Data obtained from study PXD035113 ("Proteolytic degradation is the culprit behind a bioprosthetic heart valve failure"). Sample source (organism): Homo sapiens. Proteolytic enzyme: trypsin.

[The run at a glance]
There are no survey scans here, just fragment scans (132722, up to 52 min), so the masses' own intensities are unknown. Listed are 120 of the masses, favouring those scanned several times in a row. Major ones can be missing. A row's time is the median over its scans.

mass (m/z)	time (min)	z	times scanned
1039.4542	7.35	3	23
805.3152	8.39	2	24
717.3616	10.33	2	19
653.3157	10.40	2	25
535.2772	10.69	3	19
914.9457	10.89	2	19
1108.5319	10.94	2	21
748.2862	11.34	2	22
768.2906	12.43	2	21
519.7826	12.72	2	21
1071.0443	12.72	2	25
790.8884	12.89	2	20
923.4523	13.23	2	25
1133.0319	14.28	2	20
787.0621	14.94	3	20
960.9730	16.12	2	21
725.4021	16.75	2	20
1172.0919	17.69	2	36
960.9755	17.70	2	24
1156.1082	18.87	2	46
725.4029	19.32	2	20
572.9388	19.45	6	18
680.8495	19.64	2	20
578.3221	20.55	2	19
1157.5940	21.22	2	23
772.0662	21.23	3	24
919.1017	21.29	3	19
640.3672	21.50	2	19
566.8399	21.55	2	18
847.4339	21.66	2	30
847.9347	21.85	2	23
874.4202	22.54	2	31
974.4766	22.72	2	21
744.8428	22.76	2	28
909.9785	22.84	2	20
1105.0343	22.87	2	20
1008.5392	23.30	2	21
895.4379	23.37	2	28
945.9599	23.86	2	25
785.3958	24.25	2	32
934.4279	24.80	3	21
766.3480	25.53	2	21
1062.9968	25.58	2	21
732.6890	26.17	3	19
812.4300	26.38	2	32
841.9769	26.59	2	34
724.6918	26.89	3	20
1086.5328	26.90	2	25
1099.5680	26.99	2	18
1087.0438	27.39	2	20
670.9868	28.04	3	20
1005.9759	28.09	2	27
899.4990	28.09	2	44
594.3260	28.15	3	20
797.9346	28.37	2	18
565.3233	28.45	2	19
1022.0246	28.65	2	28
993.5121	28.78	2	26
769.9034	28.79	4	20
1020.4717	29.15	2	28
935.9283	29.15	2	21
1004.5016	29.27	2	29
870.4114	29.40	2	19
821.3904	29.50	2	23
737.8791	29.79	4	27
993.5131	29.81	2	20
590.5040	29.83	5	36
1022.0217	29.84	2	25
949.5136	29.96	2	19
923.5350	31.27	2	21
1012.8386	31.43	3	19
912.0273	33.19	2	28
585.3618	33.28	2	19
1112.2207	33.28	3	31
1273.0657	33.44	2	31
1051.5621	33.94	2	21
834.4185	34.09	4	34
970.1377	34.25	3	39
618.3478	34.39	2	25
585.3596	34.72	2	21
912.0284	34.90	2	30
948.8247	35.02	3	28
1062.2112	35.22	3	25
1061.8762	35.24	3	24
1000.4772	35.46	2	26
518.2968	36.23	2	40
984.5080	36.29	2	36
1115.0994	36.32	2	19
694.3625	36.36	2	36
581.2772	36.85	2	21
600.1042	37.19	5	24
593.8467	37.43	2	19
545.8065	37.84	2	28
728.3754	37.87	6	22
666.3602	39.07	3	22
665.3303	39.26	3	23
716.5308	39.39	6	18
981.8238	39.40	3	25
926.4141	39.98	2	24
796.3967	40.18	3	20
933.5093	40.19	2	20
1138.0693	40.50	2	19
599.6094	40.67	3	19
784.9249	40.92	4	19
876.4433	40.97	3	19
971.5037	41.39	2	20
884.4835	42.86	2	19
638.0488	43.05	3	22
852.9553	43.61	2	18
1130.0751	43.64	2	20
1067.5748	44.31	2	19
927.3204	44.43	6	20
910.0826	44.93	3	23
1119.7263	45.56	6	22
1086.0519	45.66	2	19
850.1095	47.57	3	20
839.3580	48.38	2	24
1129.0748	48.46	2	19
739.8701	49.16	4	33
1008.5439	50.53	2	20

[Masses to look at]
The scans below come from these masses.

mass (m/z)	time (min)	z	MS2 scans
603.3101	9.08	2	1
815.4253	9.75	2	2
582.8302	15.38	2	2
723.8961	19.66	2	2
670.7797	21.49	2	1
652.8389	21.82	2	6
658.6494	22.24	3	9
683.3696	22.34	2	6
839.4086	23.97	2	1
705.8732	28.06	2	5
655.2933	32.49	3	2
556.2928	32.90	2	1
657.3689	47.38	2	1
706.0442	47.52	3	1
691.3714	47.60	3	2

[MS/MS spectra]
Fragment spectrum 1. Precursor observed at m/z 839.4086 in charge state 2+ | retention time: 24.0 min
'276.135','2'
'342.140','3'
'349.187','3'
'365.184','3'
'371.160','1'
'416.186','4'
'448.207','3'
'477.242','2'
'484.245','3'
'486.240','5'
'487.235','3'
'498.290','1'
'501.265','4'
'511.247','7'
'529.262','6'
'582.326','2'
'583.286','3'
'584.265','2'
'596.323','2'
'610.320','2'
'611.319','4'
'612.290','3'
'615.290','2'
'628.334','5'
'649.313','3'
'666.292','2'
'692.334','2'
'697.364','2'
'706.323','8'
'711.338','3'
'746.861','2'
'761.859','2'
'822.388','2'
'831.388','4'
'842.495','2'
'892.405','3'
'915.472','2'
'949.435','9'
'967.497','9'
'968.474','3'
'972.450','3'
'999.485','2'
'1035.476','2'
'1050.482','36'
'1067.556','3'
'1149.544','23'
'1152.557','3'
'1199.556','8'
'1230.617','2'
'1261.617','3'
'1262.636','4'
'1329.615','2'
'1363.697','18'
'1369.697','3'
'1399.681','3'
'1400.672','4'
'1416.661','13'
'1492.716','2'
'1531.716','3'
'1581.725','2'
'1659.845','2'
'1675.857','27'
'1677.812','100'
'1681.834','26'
Proposed peptide: GQETLVTGWGYHSSR
Match confidence: high, 90%
Assigned peaks:
* 349.187 = y3
* 486.240 = y4
* 649.313 = y5
* 706.323 = y6
* 892.405 = y7
* 949.435 = y8
* 1050.482 = y9
* 1149.544 = y10
* 1262.636 = y11
* 1363.697 = y12
* 1492.716 = y13
* 746.861 = y13(2+)
* 529.262 = b5
* 628.334 = b6
* 1329.615 = b12
* 1416.661 = b13
* 511.247 = b5-18
* 610.320 = b6-18
* 501.265 = a5
* 1677.812 = prec

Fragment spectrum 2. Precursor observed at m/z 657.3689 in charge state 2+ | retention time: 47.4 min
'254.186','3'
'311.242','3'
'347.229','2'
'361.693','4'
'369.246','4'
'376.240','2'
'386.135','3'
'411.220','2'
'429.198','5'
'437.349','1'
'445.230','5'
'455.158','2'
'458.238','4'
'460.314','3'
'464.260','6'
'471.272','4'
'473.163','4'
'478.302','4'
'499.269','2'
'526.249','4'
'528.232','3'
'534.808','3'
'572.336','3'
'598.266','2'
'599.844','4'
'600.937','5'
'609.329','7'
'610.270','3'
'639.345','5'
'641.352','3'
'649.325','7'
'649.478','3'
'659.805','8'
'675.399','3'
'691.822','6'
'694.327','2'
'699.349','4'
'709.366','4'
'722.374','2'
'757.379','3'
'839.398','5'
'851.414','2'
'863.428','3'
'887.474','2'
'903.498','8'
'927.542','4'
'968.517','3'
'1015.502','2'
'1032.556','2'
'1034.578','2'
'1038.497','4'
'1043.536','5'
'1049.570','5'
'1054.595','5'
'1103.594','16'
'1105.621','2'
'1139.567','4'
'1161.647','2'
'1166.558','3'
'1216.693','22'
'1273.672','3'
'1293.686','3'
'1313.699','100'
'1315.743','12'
Proposed peptide: PLAEDITNILSK
Match confidence: very high, 99%
Assigned peaks:
* 347.229 = y3
* 460.314 = y4
* 675.399 = y6
* 903.498 = y8
* 1032.556 = y9
* 1103.594 = y10
* 1216.693 = y11
* 411.220 = b4
* 526.249 = b5
* 639.345 = b6
* 599.844 = y11-18(2+)
* 722.374 = b7-18
* 254.186 = a3
* 429.198 = LAED internal

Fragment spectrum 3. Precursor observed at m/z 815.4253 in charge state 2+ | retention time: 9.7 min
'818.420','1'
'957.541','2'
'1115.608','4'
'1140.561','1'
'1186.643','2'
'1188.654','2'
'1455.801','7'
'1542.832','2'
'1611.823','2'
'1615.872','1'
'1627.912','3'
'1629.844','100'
Proposed peptide: SSPTAAGTPNKETAGLK
Match confidence: high, 90%
Assigned peaks:
* 957.541 = y9
* 1115.608 = y11
* 1186.643 = y12
* 1455.801 = y15
* 1542.832 = y16
* 1629.844 = prec

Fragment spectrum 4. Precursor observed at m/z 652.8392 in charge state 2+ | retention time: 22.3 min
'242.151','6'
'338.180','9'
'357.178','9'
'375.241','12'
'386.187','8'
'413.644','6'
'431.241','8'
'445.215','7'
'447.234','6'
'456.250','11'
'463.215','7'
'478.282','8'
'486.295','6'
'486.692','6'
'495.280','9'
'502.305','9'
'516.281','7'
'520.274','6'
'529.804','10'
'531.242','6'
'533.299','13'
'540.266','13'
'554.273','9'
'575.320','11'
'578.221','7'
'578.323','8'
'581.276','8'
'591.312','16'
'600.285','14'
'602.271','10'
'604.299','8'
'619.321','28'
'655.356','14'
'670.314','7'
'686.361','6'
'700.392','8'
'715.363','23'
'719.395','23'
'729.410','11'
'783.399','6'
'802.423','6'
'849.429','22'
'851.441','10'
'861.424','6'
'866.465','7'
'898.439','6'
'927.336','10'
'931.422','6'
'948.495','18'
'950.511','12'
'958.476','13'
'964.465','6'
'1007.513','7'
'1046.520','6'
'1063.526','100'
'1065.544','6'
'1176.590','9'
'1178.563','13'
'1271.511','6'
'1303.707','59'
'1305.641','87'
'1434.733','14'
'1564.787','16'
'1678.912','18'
Proposed peptide: [Carbamidomethyl]-ALDVMVSTFHK
Match confidence: low, 60%
Assigned peaks:
* 431.241 = y3
* 619.321 = y5
* 849.429 = y7
* 948.495 = y8
* 1063.526 = y9
* 242.151 = b2
* 357.178 = b3
* 456.250 = b4
* 686.361 = b6
* 445.215 = DVMV internal

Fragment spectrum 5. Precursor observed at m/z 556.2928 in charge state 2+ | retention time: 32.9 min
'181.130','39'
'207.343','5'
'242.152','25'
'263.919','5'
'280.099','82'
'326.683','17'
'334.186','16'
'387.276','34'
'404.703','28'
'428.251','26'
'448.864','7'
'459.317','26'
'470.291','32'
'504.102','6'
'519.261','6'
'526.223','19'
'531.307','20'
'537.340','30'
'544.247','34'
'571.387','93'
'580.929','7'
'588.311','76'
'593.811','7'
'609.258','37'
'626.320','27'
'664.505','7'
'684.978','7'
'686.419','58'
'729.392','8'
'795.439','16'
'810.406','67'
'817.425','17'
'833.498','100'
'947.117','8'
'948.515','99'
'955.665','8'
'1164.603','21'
Proposed peptide: YDFDIAVLR
Match confidence: very high, 99%
Assigned peaks:
* 387.276 = y3
* 571.387 = y5
* 686.419 = y6
* 833.498 = y7
* 948.515 = y8

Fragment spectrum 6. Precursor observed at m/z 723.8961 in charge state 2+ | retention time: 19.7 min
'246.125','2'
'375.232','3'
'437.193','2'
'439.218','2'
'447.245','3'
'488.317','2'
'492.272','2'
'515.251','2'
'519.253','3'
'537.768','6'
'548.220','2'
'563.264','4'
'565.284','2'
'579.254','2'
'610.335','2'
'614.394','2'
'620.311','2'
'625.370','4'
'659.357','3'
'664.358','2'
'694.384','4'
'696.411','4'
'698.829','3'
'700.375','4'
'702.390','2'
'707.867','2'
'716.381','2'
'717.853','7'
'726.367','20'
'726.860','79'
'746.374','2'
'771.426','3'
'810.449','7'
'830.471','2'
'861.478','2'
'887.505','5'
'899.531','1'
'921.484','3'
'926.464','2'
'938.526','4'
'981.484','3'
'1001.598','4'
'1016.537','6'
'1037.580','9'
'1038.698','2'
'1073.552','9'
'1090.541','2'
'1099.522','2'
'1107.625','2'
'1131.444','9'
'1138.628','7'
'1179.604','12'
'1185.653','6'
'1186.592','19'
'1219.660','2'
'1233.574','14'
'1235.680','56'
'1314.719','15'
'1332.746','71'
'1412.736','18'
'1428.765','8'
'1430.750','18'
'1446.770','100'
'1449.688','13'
Proposed peptide: NPPTVQNAHILSR
Match confidence: very high, 99%
Assigned peaks:
* 375.232 = y3
* 488.317 = y4
* 625.370 = y5
* 696.411 = y6
* 810.449 = y7
* 938.526 = y8
* 1037.580 = y9
* 1138.628 = y10
* 1235.680 = y11
* 1332.746 = y12
* 1185.653 = b11
* 921.484 = y8-17
* 1314.719 = y12-18
* 620.311 = b6-17
* 1446.770 = prec

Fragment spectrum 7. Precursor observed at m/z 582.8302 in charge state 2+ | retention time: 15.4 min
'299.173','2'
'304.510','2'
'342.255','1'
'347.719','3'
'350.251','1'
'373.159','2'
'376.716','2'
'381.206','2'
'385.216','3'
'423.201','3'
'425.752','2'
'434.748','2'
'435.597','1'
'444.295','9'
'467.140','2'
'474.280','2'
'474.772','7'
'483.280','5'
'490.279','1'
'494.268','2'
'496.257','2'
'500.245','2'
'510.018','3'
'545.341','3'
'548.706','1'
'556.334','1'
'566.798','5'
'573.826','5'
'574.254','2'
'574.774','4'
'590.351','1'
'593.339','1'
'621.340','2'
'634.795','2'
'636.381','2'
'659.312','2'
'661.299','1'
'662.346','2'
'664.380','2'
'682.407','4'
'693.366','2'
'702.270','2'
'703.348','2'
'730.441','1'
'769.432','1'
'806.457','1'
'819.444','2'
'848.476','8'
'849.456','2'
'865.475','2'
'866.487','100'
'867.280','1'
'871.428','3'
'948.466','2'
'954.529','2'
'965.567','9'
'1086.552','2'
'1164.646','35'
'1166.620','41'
Proposed peptide: AQVPSHTVVAR
Match confidence: very high, 99%
Assigned peaks:
* 444.295 = y4
* 545.341 = y5
* 682.407 = y6
* 769.432 = y7
* 385.216 = y7(2+)
* 866.487 = y8
* 965.567 = y9
* 483.280 = y9(2+)
* 299.173 = b3
* 664.380 = y6-18
* 848.476 = y8-18
* 849.456 = y8-17
* 474.280 = y9-18(2+)
* 474.772 = y9-17(2+)
* 703.348 = b7-18
* 573.826 = prec-18(2+)
* 1164.646 = prec
* 423.201 = PSHT internal
* 621.340 = PSHTVV internal

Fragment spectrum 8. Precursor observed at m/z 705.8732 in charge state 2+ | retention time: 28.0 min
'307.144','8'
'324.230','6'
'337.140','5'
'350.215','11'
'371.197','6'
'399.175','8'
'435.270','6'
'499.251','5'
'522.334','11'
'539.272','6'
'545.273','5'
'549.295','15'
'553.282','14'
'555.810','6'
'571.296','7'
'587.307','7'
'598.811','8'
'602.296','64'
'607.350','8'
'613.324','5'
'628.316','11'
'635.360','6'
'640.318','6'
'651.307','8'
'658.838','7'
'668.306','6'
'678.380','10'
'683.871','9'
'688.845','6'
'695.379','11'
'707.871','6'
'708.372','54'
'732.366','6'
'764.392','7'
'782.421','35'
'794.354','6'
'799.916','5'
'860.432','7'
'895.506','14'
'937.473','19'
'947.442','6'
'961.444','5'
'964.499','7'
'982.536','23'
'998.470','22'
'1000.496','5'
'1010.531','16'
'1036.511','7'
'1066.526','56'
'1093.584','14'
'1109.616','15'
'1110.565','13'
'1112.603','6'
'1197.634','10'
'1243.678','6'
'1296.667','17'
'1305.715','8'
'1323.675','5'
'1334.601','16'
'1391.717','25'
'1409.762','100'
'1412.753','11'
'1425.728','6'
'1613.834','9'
Proposed peptide: VNSQSLSPYLFR
Match confidence: high, 90%
Assigned peaks:
* 435.270 = y3
* 695.379 = y5
* 782.421 = y6
* 895.506 = y7
* 982.536 = y8
* 555.810 = y9(2+)
* 1197.634 = y10
* 1093.584 = y9-17

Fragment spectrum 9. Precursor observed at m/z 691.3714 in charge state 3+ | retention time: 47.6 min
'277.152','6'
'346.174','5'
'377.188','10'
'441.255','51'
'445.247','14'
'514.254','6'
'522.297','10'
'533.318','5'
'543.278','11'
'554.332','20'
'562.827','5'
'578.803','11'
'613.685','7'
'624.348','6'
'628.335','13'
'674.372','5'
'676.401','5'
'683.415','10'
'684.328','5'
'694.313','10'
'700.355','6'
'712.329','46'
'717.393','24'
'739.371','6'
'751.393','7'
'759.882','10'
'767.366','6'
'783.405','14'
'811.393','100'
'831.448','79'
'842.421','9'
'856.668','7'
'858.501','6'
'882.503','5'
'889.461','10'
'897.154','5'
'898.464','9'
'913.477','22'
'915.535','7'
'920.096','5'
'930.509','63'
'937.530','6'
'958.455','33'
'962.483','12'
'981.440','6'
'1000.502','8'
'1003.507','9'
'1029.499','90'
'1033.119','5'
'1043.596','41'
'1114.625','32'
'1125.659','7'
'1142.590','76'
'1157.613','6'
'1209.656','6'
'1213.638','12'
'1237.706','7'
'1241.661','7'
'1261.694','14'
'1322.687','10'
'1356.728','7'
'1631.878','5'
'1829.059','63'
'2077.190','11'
Proposed peptide: ELDRDT[Dehydrated]VFALVNYIFFK
Match confidence: low, 40%
Not ruled out: ELDRD[Dehydrated]TVFALVNYIFFK [very low, 25%]; ELD[Dehydrated]RDTVFALVNYIFFK [very low, 10%]; E[Dehydrated]LDRDTVFALVNYIFFK [very low, 10%]
Localization is not certain.
Assigned peaks (best match):
* 441.255 = y3
* 554.332 = y4
* 717.393 = y5
* 831.448 = y6
* 930.509 = y7
* 1043.596 = y8
* 522.297 = y8(2+)
* 1114.625 = y9
* 1261.694 = y10
* 514.254 = b4
* 712.329 = b6
* 811.393 = b7
* 958.455 = b8
* 1029.499 = b9
* 1142.590 = b10
* 1241.661 = b11
* 759.882 = b13(2+)
* 277.152 = y2-17
* 913.477 = y7-17
* 694.313 = b6-18
* 684.328 = a6

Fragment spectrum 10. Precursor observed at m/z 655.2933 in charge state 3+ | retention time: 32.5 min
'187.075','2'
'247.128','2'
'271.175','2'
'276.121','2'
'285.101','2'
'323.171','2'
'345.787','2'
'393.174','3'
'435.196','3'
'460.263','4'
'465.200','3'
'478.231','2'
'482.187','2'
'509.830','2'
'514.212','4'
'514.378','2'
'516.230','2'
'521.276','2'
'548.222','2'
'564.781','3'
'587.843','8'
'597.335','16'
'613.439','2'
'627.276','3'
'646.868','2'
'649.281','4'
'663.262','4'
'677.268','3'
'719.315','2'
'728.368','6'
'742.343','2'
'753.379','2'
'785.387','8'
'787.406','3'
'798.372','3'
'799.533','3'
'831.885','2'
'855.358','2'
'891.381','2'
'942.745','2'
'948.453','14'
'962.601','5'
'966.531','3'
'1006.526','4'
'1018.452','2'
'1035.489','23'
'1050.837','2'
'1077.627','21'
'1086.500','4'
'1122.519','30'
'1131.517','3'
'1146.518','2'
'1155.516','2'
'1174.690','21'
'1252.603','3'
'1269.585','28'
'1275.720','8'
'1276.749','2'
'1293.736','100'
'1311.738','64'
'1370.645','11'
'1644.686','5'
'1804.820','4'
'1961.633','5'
Proposed peptide: C[Carbamidomethyl]AASGFTFSSYGMHWVR
Match confidence: very high, 99%
Assigned peaks:
* 460.263 = y3
* 597.335 = y4
* 728.368 = y5
* 785.387 = y6
* 948.453 = y7
* 1035.489 = y8
* 1122.519 = y9
* 1269.585 = y10
* 1370.645 = y11
* 1018.452 = y8-17
* 285.101 = b3-18
* 677.268 = b7-18
* 649.281 = prec-18(3+)

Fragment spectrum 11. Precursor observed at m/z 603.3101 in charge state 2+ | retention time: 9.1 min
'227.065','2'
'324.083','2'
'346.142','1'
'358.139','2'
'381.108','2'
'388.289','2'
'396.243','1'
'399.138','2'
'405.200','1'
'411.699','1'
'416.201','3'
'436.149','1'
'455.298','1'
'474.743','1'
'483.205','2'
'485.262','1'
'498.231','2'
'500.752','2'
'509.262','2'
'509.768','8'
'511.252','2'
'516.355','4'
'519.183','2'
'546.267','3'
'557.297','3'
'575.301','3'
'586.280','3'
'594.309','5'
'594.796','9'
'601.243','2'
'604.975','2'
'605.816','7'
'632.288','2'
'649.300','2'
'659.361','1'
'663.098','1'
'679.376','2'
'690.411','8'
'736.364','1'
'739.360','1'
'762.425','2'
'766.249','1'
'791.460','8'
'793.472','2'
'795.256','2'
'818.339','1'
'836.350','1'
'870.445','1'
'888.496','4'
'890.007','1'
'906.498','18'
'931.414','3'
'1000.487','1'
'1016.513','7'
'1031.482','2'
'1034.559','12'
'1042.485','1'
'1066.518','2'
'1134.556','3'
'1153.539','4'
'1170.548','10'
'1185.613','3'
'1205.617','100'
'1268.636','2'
Proposed peptide: GNQDTSSQLKK
Match confidence: very high, 99%
Assigned peaks:
* 388.289 = y3
* 516.355 = y4
* 690.411 = y6
* 791.460 = y7
* 396.243 = y7(2+)
* 906.498 = y8
* 1034.559 = y9
* 818.339 = b8
* 931.414 = b9
* 888.496 = y8-18
* 509.262 = y9-17(2+)
* 1042.485 = b10-17
* 594.309 = prec-18(2+)
* 594.796 = prec-17(2+)
* 1205.617 = prec
* 358.139 = NQD internal

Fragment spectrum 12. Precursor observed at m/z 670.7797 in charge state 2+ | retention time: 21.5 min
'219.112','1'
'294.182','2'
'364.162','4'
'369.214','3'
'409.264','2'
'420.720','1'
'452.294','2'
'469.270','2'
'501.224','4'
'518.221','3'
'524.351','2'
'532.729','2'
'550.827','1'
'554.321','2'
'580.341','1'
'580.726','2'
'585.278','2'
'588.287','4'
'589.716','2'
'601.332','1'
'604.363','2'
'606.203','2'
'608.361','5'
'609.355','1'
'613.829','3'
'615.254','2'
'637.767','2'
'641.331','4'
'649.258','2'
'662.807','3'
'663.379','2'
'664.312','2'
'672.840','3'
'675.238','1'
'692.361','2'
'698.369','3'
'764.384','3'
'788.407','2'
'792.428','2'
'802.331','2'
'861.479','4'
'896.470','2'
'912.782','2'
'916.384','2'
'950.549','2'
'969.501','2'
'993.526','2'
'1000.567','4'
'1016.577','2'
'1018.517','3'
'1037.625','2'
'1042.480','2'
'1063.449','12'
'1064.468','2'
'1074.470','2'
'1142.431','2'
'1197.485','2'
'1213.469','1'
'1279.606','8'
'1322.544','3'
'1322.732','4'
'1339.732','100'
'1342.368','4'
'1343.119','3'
Proposed peptide: YNFNWDHC[Carbamidomethyl]GK
Match confidence: moderate, 80%
Assigned peaks:
* 364.162 = y3
* 501.224 = y4
* 802.331 = y6
* 916.384 = y7
* 1063.449 = y8
* 580.726 = y9-17(2+)

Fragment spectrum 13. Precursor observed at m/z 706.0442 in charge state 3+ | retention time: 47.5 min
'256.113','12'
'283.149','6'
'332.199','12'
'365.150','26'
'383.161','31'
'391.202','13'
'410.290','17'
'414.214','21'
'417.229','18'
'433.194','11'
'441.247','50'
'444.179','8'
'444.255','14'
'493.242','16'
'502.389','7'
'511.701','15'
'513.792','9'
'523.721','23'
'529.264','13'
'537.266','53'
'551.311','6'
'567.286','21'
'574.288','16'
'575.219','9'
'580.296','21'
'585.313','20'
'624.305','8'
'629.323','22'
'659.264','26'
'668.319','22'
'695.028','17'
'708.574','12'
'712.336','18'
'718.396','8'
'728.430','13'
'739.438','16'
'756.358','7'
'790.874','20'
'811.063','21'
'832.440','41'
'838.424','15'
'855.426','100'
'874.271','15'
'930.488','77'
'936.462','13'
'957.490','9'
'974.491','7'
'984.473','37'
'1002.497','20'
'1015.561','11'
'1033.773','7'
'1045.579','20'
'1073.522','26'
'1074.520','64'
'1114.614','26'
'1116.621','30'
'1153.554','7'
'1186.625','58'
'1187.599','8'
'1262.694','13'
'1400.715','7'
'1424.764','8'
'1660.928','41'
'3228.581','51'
Proposed peptide: [Delta:H(2)C(2)]-ELDRDTVFALVNYIFFK
Match confidence: very low, 25%
Assigned peaks:
* 441.247 = y3
* 1114.614 = y9
* 756.358 = b6
* 855.426 = b7
* 1002.497 = b8
* 1073.522 = b9
* 537.266 = b9(2+)
* 1186.625 = b10
* 838.424 = b14(2+)
* 513.792 = y8-17(2+)
* 984.473 = b8-18
* 493.242 = b8-17(2+)
* 974.491 = a8
* 332.199 = FAL internal

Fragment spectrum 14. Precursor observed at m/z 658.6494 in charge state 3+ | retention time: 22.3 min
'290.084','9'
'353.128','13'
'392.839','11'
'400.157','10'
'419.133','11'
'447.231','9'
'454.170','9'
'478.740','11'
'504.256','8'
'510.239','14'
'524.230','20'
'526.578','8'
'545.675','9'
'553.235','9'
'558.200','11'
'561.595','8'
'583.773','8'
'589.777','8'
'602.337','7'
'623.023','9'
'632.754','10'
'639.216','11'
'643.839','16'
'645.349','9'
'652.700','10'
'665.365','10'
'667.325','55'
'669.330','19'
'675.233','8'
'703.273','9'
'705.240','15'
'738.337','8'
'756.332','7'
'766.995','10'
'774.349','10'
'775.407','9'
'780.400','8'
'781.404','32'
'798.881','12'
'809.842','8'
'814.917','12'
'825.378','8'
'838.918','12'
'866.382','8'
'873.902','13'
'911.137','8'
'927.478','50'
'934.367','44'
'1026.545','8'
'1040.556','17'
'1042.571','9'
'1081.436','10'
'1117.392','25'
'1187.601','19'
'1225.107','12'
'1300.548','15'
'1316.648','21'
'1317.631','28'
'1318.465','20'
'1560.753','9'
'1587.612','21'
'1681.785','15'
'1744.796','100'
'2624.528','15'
Proposed peptide: TKPSDEEM[Oxidation]LFIYGHYK
Match confidence: very high, 99%
Assigned peaks:
* 447.231 = y3
* 504.256 = y4
* 667.325 = y5
* 780.400 = y6
* 927.478 = y7
* 1040.556 = y8
* 1187.601 = y9
* 1316.648 = y10
* 1744.796 = y14
* 934.367 = b8
* 524.230 = b9(2+)
* 558.200 = PSDEE internal
* 705.240 = PSDEEM[Oxidation] internal

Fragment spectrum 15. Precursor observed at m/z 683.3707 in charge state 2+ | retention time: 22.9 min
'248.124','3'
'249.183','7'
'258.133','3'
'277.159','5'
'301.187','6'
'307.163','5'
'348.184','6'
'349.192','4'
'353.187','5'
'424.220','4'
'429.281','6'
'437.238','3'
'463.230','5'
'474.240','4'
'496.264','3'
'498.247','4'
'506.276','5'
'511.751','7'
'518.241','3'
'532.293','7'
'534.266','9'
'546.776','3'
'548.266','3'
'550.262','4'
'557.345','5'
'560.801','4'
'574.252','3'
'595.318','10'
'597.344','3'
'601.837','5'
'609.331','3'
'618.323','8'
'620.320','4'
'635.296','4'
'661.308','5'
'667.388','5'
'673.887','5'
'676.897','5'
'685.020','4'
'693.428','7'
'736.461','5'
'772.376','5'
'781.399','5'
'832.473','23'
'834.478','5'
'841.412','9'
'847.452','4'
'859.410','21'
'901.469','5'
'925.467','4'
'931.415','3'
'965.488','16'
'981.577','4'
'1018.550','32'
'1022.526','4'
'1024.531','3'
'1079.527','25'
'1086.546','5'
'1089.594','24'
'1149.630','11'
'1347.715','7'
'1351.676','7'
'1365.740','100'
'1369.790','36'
Proposed peptide: YLAWFQQKPGK
Match confidence: very high, 99%
Assigned peaks:
* 301.187 = y3
* 429.281 = y4
* 557.345 = y5
* 832.473 = y7
* 1018.550 = y8
* 1089.594 = y9
* 601.837 = y10(2+)
* 277.159 = b2
* 534.266 = b4
* 506.276 = a4
* 1365.740 = prec
* 532.293 = FQQK internal

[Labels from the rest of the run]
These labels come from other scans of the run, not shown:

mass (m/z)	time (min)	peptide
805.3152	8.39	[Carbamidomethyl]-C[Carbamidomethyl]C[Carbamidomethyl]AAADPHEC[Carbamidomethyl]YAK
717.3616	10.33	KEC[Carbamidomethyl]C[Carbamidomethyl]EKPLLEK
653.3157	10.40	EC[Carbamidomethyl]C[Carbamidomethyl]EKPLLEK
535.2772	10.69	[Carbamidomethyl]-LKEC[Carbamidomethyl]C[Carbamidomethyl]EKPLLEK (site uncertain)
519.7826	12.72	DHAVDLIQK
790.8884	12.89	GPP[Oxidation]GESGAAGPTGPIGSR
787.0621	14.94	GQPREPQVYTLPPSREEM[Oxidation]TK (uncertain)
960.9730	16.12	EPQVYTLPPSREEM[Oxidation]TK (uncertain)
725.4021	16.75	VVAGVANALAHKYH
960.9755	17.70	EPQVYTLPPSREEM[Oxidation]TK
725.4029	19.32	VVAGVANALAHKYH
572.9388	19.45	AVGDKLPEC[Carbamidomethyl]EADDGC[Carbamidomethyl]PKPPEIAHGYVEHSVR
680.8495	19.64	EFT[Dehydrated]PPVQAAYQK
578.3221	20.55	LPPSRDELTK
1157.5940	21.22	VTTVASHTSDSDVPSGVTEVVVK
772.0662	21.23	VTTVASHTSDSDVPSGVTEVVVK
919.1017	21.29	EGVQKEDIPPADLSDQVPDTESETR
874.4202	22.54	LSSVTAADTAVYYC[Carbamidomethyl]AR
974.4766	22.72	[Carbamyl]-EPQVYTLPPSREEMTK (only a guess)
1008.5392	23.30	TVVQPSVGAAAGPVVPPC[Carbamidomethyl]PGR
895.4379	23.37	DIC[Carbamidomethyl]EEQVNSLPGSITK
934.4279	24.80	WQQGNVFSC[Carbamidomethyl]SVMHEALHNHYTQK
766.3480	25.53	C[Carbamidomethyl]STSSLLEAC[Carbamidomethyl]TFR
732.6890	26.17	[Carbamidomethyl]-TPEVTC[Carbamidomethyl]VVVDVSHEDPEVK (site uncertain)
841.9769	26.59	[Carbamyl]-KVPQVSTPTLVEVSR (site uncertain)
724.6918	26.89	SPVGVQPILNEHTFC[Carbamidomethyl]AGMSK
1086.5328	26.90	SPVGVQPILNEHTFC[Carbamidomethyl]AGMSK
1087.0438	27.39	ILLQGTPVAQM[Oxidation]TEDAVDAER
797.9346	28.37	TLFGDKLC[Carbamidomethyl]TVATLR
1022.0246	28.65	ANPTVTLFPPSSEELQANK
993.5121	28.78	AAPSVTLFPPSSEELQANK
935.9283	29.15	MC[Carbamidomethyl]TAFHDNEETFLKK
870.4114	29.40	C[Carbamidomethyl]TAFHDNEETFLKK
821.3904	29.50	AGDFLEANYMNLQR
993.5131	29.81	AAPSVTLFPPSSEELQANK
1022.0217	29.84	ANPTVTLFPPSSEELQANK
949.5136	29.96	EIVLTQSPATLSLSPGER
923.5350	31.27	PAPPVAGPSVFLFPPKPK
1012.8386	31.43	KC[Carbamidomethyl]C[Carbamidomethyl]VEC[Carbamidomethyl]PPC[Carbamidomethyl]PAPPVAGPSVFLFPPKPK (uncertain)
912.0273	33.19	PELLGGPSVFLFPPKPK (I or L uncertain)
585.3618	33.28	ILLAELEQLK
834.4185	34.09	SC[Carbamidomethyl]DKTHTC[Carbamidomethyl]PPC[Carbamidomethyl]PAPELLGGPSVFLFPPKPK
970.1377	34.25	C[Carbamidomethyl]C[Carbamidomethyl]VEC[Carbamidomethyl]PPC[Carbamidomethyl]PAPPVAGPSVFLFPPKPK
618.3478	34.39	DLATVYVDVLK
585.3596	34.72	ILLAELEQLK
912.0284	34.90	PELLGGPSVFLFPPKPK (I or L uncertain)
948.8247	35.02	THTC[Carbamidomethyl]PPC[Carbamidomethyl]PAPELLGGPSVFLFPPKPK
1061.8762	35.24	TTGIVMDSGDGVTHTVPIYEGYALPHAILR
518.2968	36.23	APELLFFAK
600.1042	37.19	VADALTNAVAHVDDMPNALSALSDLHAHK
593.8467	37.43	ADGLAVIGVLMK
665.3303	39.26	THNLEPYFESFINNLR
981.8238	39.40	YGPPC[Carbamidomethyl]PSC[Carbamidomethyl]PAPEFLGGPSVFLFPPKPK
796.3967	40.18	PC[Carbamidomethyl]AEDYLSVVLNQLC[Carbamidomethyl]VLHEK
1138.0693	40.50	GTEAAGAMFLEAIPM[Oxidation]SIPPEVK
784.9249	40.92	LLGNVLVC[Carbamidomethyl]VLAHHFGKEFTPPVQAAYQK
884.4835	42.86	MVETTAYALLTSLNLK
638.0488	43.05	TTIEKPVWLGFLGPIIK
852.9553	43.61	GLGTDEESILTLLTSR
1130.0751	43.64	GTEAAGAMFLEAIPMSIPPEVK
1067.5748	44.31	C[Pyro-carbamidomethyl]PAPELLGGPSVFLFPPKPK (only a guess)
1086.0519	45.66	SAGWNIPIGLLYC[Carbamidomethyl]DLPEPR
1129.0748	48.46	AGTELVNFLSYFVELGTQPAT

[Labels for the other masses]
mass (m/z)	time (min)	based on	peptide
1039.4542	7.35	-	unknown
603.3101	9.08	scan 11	GNQDTSSQLKK
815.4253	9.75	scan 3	SSPTAAGTPNKETAGLK
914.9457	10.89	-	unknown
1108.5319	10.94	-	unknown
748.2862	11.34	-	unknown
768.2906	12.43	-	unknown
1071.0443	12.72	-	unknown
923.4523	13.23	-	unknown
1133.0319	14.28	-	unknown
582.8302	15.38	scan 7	AQVPSHTVVAR
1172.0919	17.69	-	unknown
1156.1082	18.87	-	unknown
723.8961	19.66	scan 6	NPPTVQNAHILSR
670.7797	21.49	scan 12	YNFNWDHC[Carbamidomethyl]GK (uncertain)
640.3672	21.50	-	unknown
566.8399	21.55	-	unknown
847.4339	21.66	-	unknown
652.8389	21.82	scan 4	[Carbamidomethyl]-ALDVMVSTFHK (uncertain)
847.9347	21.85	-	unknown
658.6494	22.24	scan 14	TKPSDEEM[Oxidation]LFIYGHYK
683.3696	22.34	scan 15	YLAWFQQKPGK
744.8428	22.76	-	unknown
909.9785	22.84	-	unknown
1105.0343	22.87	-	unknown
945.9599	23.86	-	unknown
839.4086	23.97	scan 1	GQETLVTGWGYHSSR
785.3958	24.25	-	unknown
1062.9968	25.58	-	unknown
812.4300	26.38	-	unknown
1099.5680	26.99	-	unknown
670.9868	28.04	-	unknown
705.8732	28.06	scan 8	VNSQSLSPYLFR
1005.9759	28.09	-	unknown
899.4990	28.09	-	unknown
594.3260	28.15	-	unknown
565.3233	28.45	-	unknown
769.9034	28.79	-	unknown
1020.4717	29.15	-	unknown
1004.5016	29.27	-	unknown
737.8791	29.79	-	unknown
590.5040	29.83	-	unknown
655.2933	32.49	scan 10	C[Carbamidomethyl]AASGFTFSSYGMHWVR
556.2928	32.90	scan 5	YDFDIAVLR
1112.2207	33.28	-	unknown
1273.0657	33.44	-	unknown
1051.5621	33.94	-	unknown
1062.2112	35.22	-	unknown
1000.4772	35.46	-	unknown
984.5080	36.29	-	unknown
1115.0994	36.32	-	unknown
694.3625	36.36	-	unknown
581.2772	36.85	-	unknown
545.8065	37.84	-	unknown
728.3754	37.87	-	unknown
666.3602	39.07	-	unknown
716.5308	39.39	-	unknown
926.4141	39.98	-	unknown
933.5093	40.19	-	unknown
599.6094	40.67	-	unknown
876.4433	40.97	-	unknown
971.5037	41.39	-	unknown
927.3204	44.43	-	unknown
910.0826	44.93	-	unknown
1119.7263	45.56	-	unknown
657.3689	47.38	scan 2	PLAEDITNILSK
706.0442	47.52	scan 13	[Delta:H(2)C(2)]-ELDRDTVFALVNYIFFK (only a guess)
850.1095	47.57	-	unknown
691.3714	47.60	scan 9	ELDRDT[Dehydrated]VFALVNYIFFK (site uncertain)
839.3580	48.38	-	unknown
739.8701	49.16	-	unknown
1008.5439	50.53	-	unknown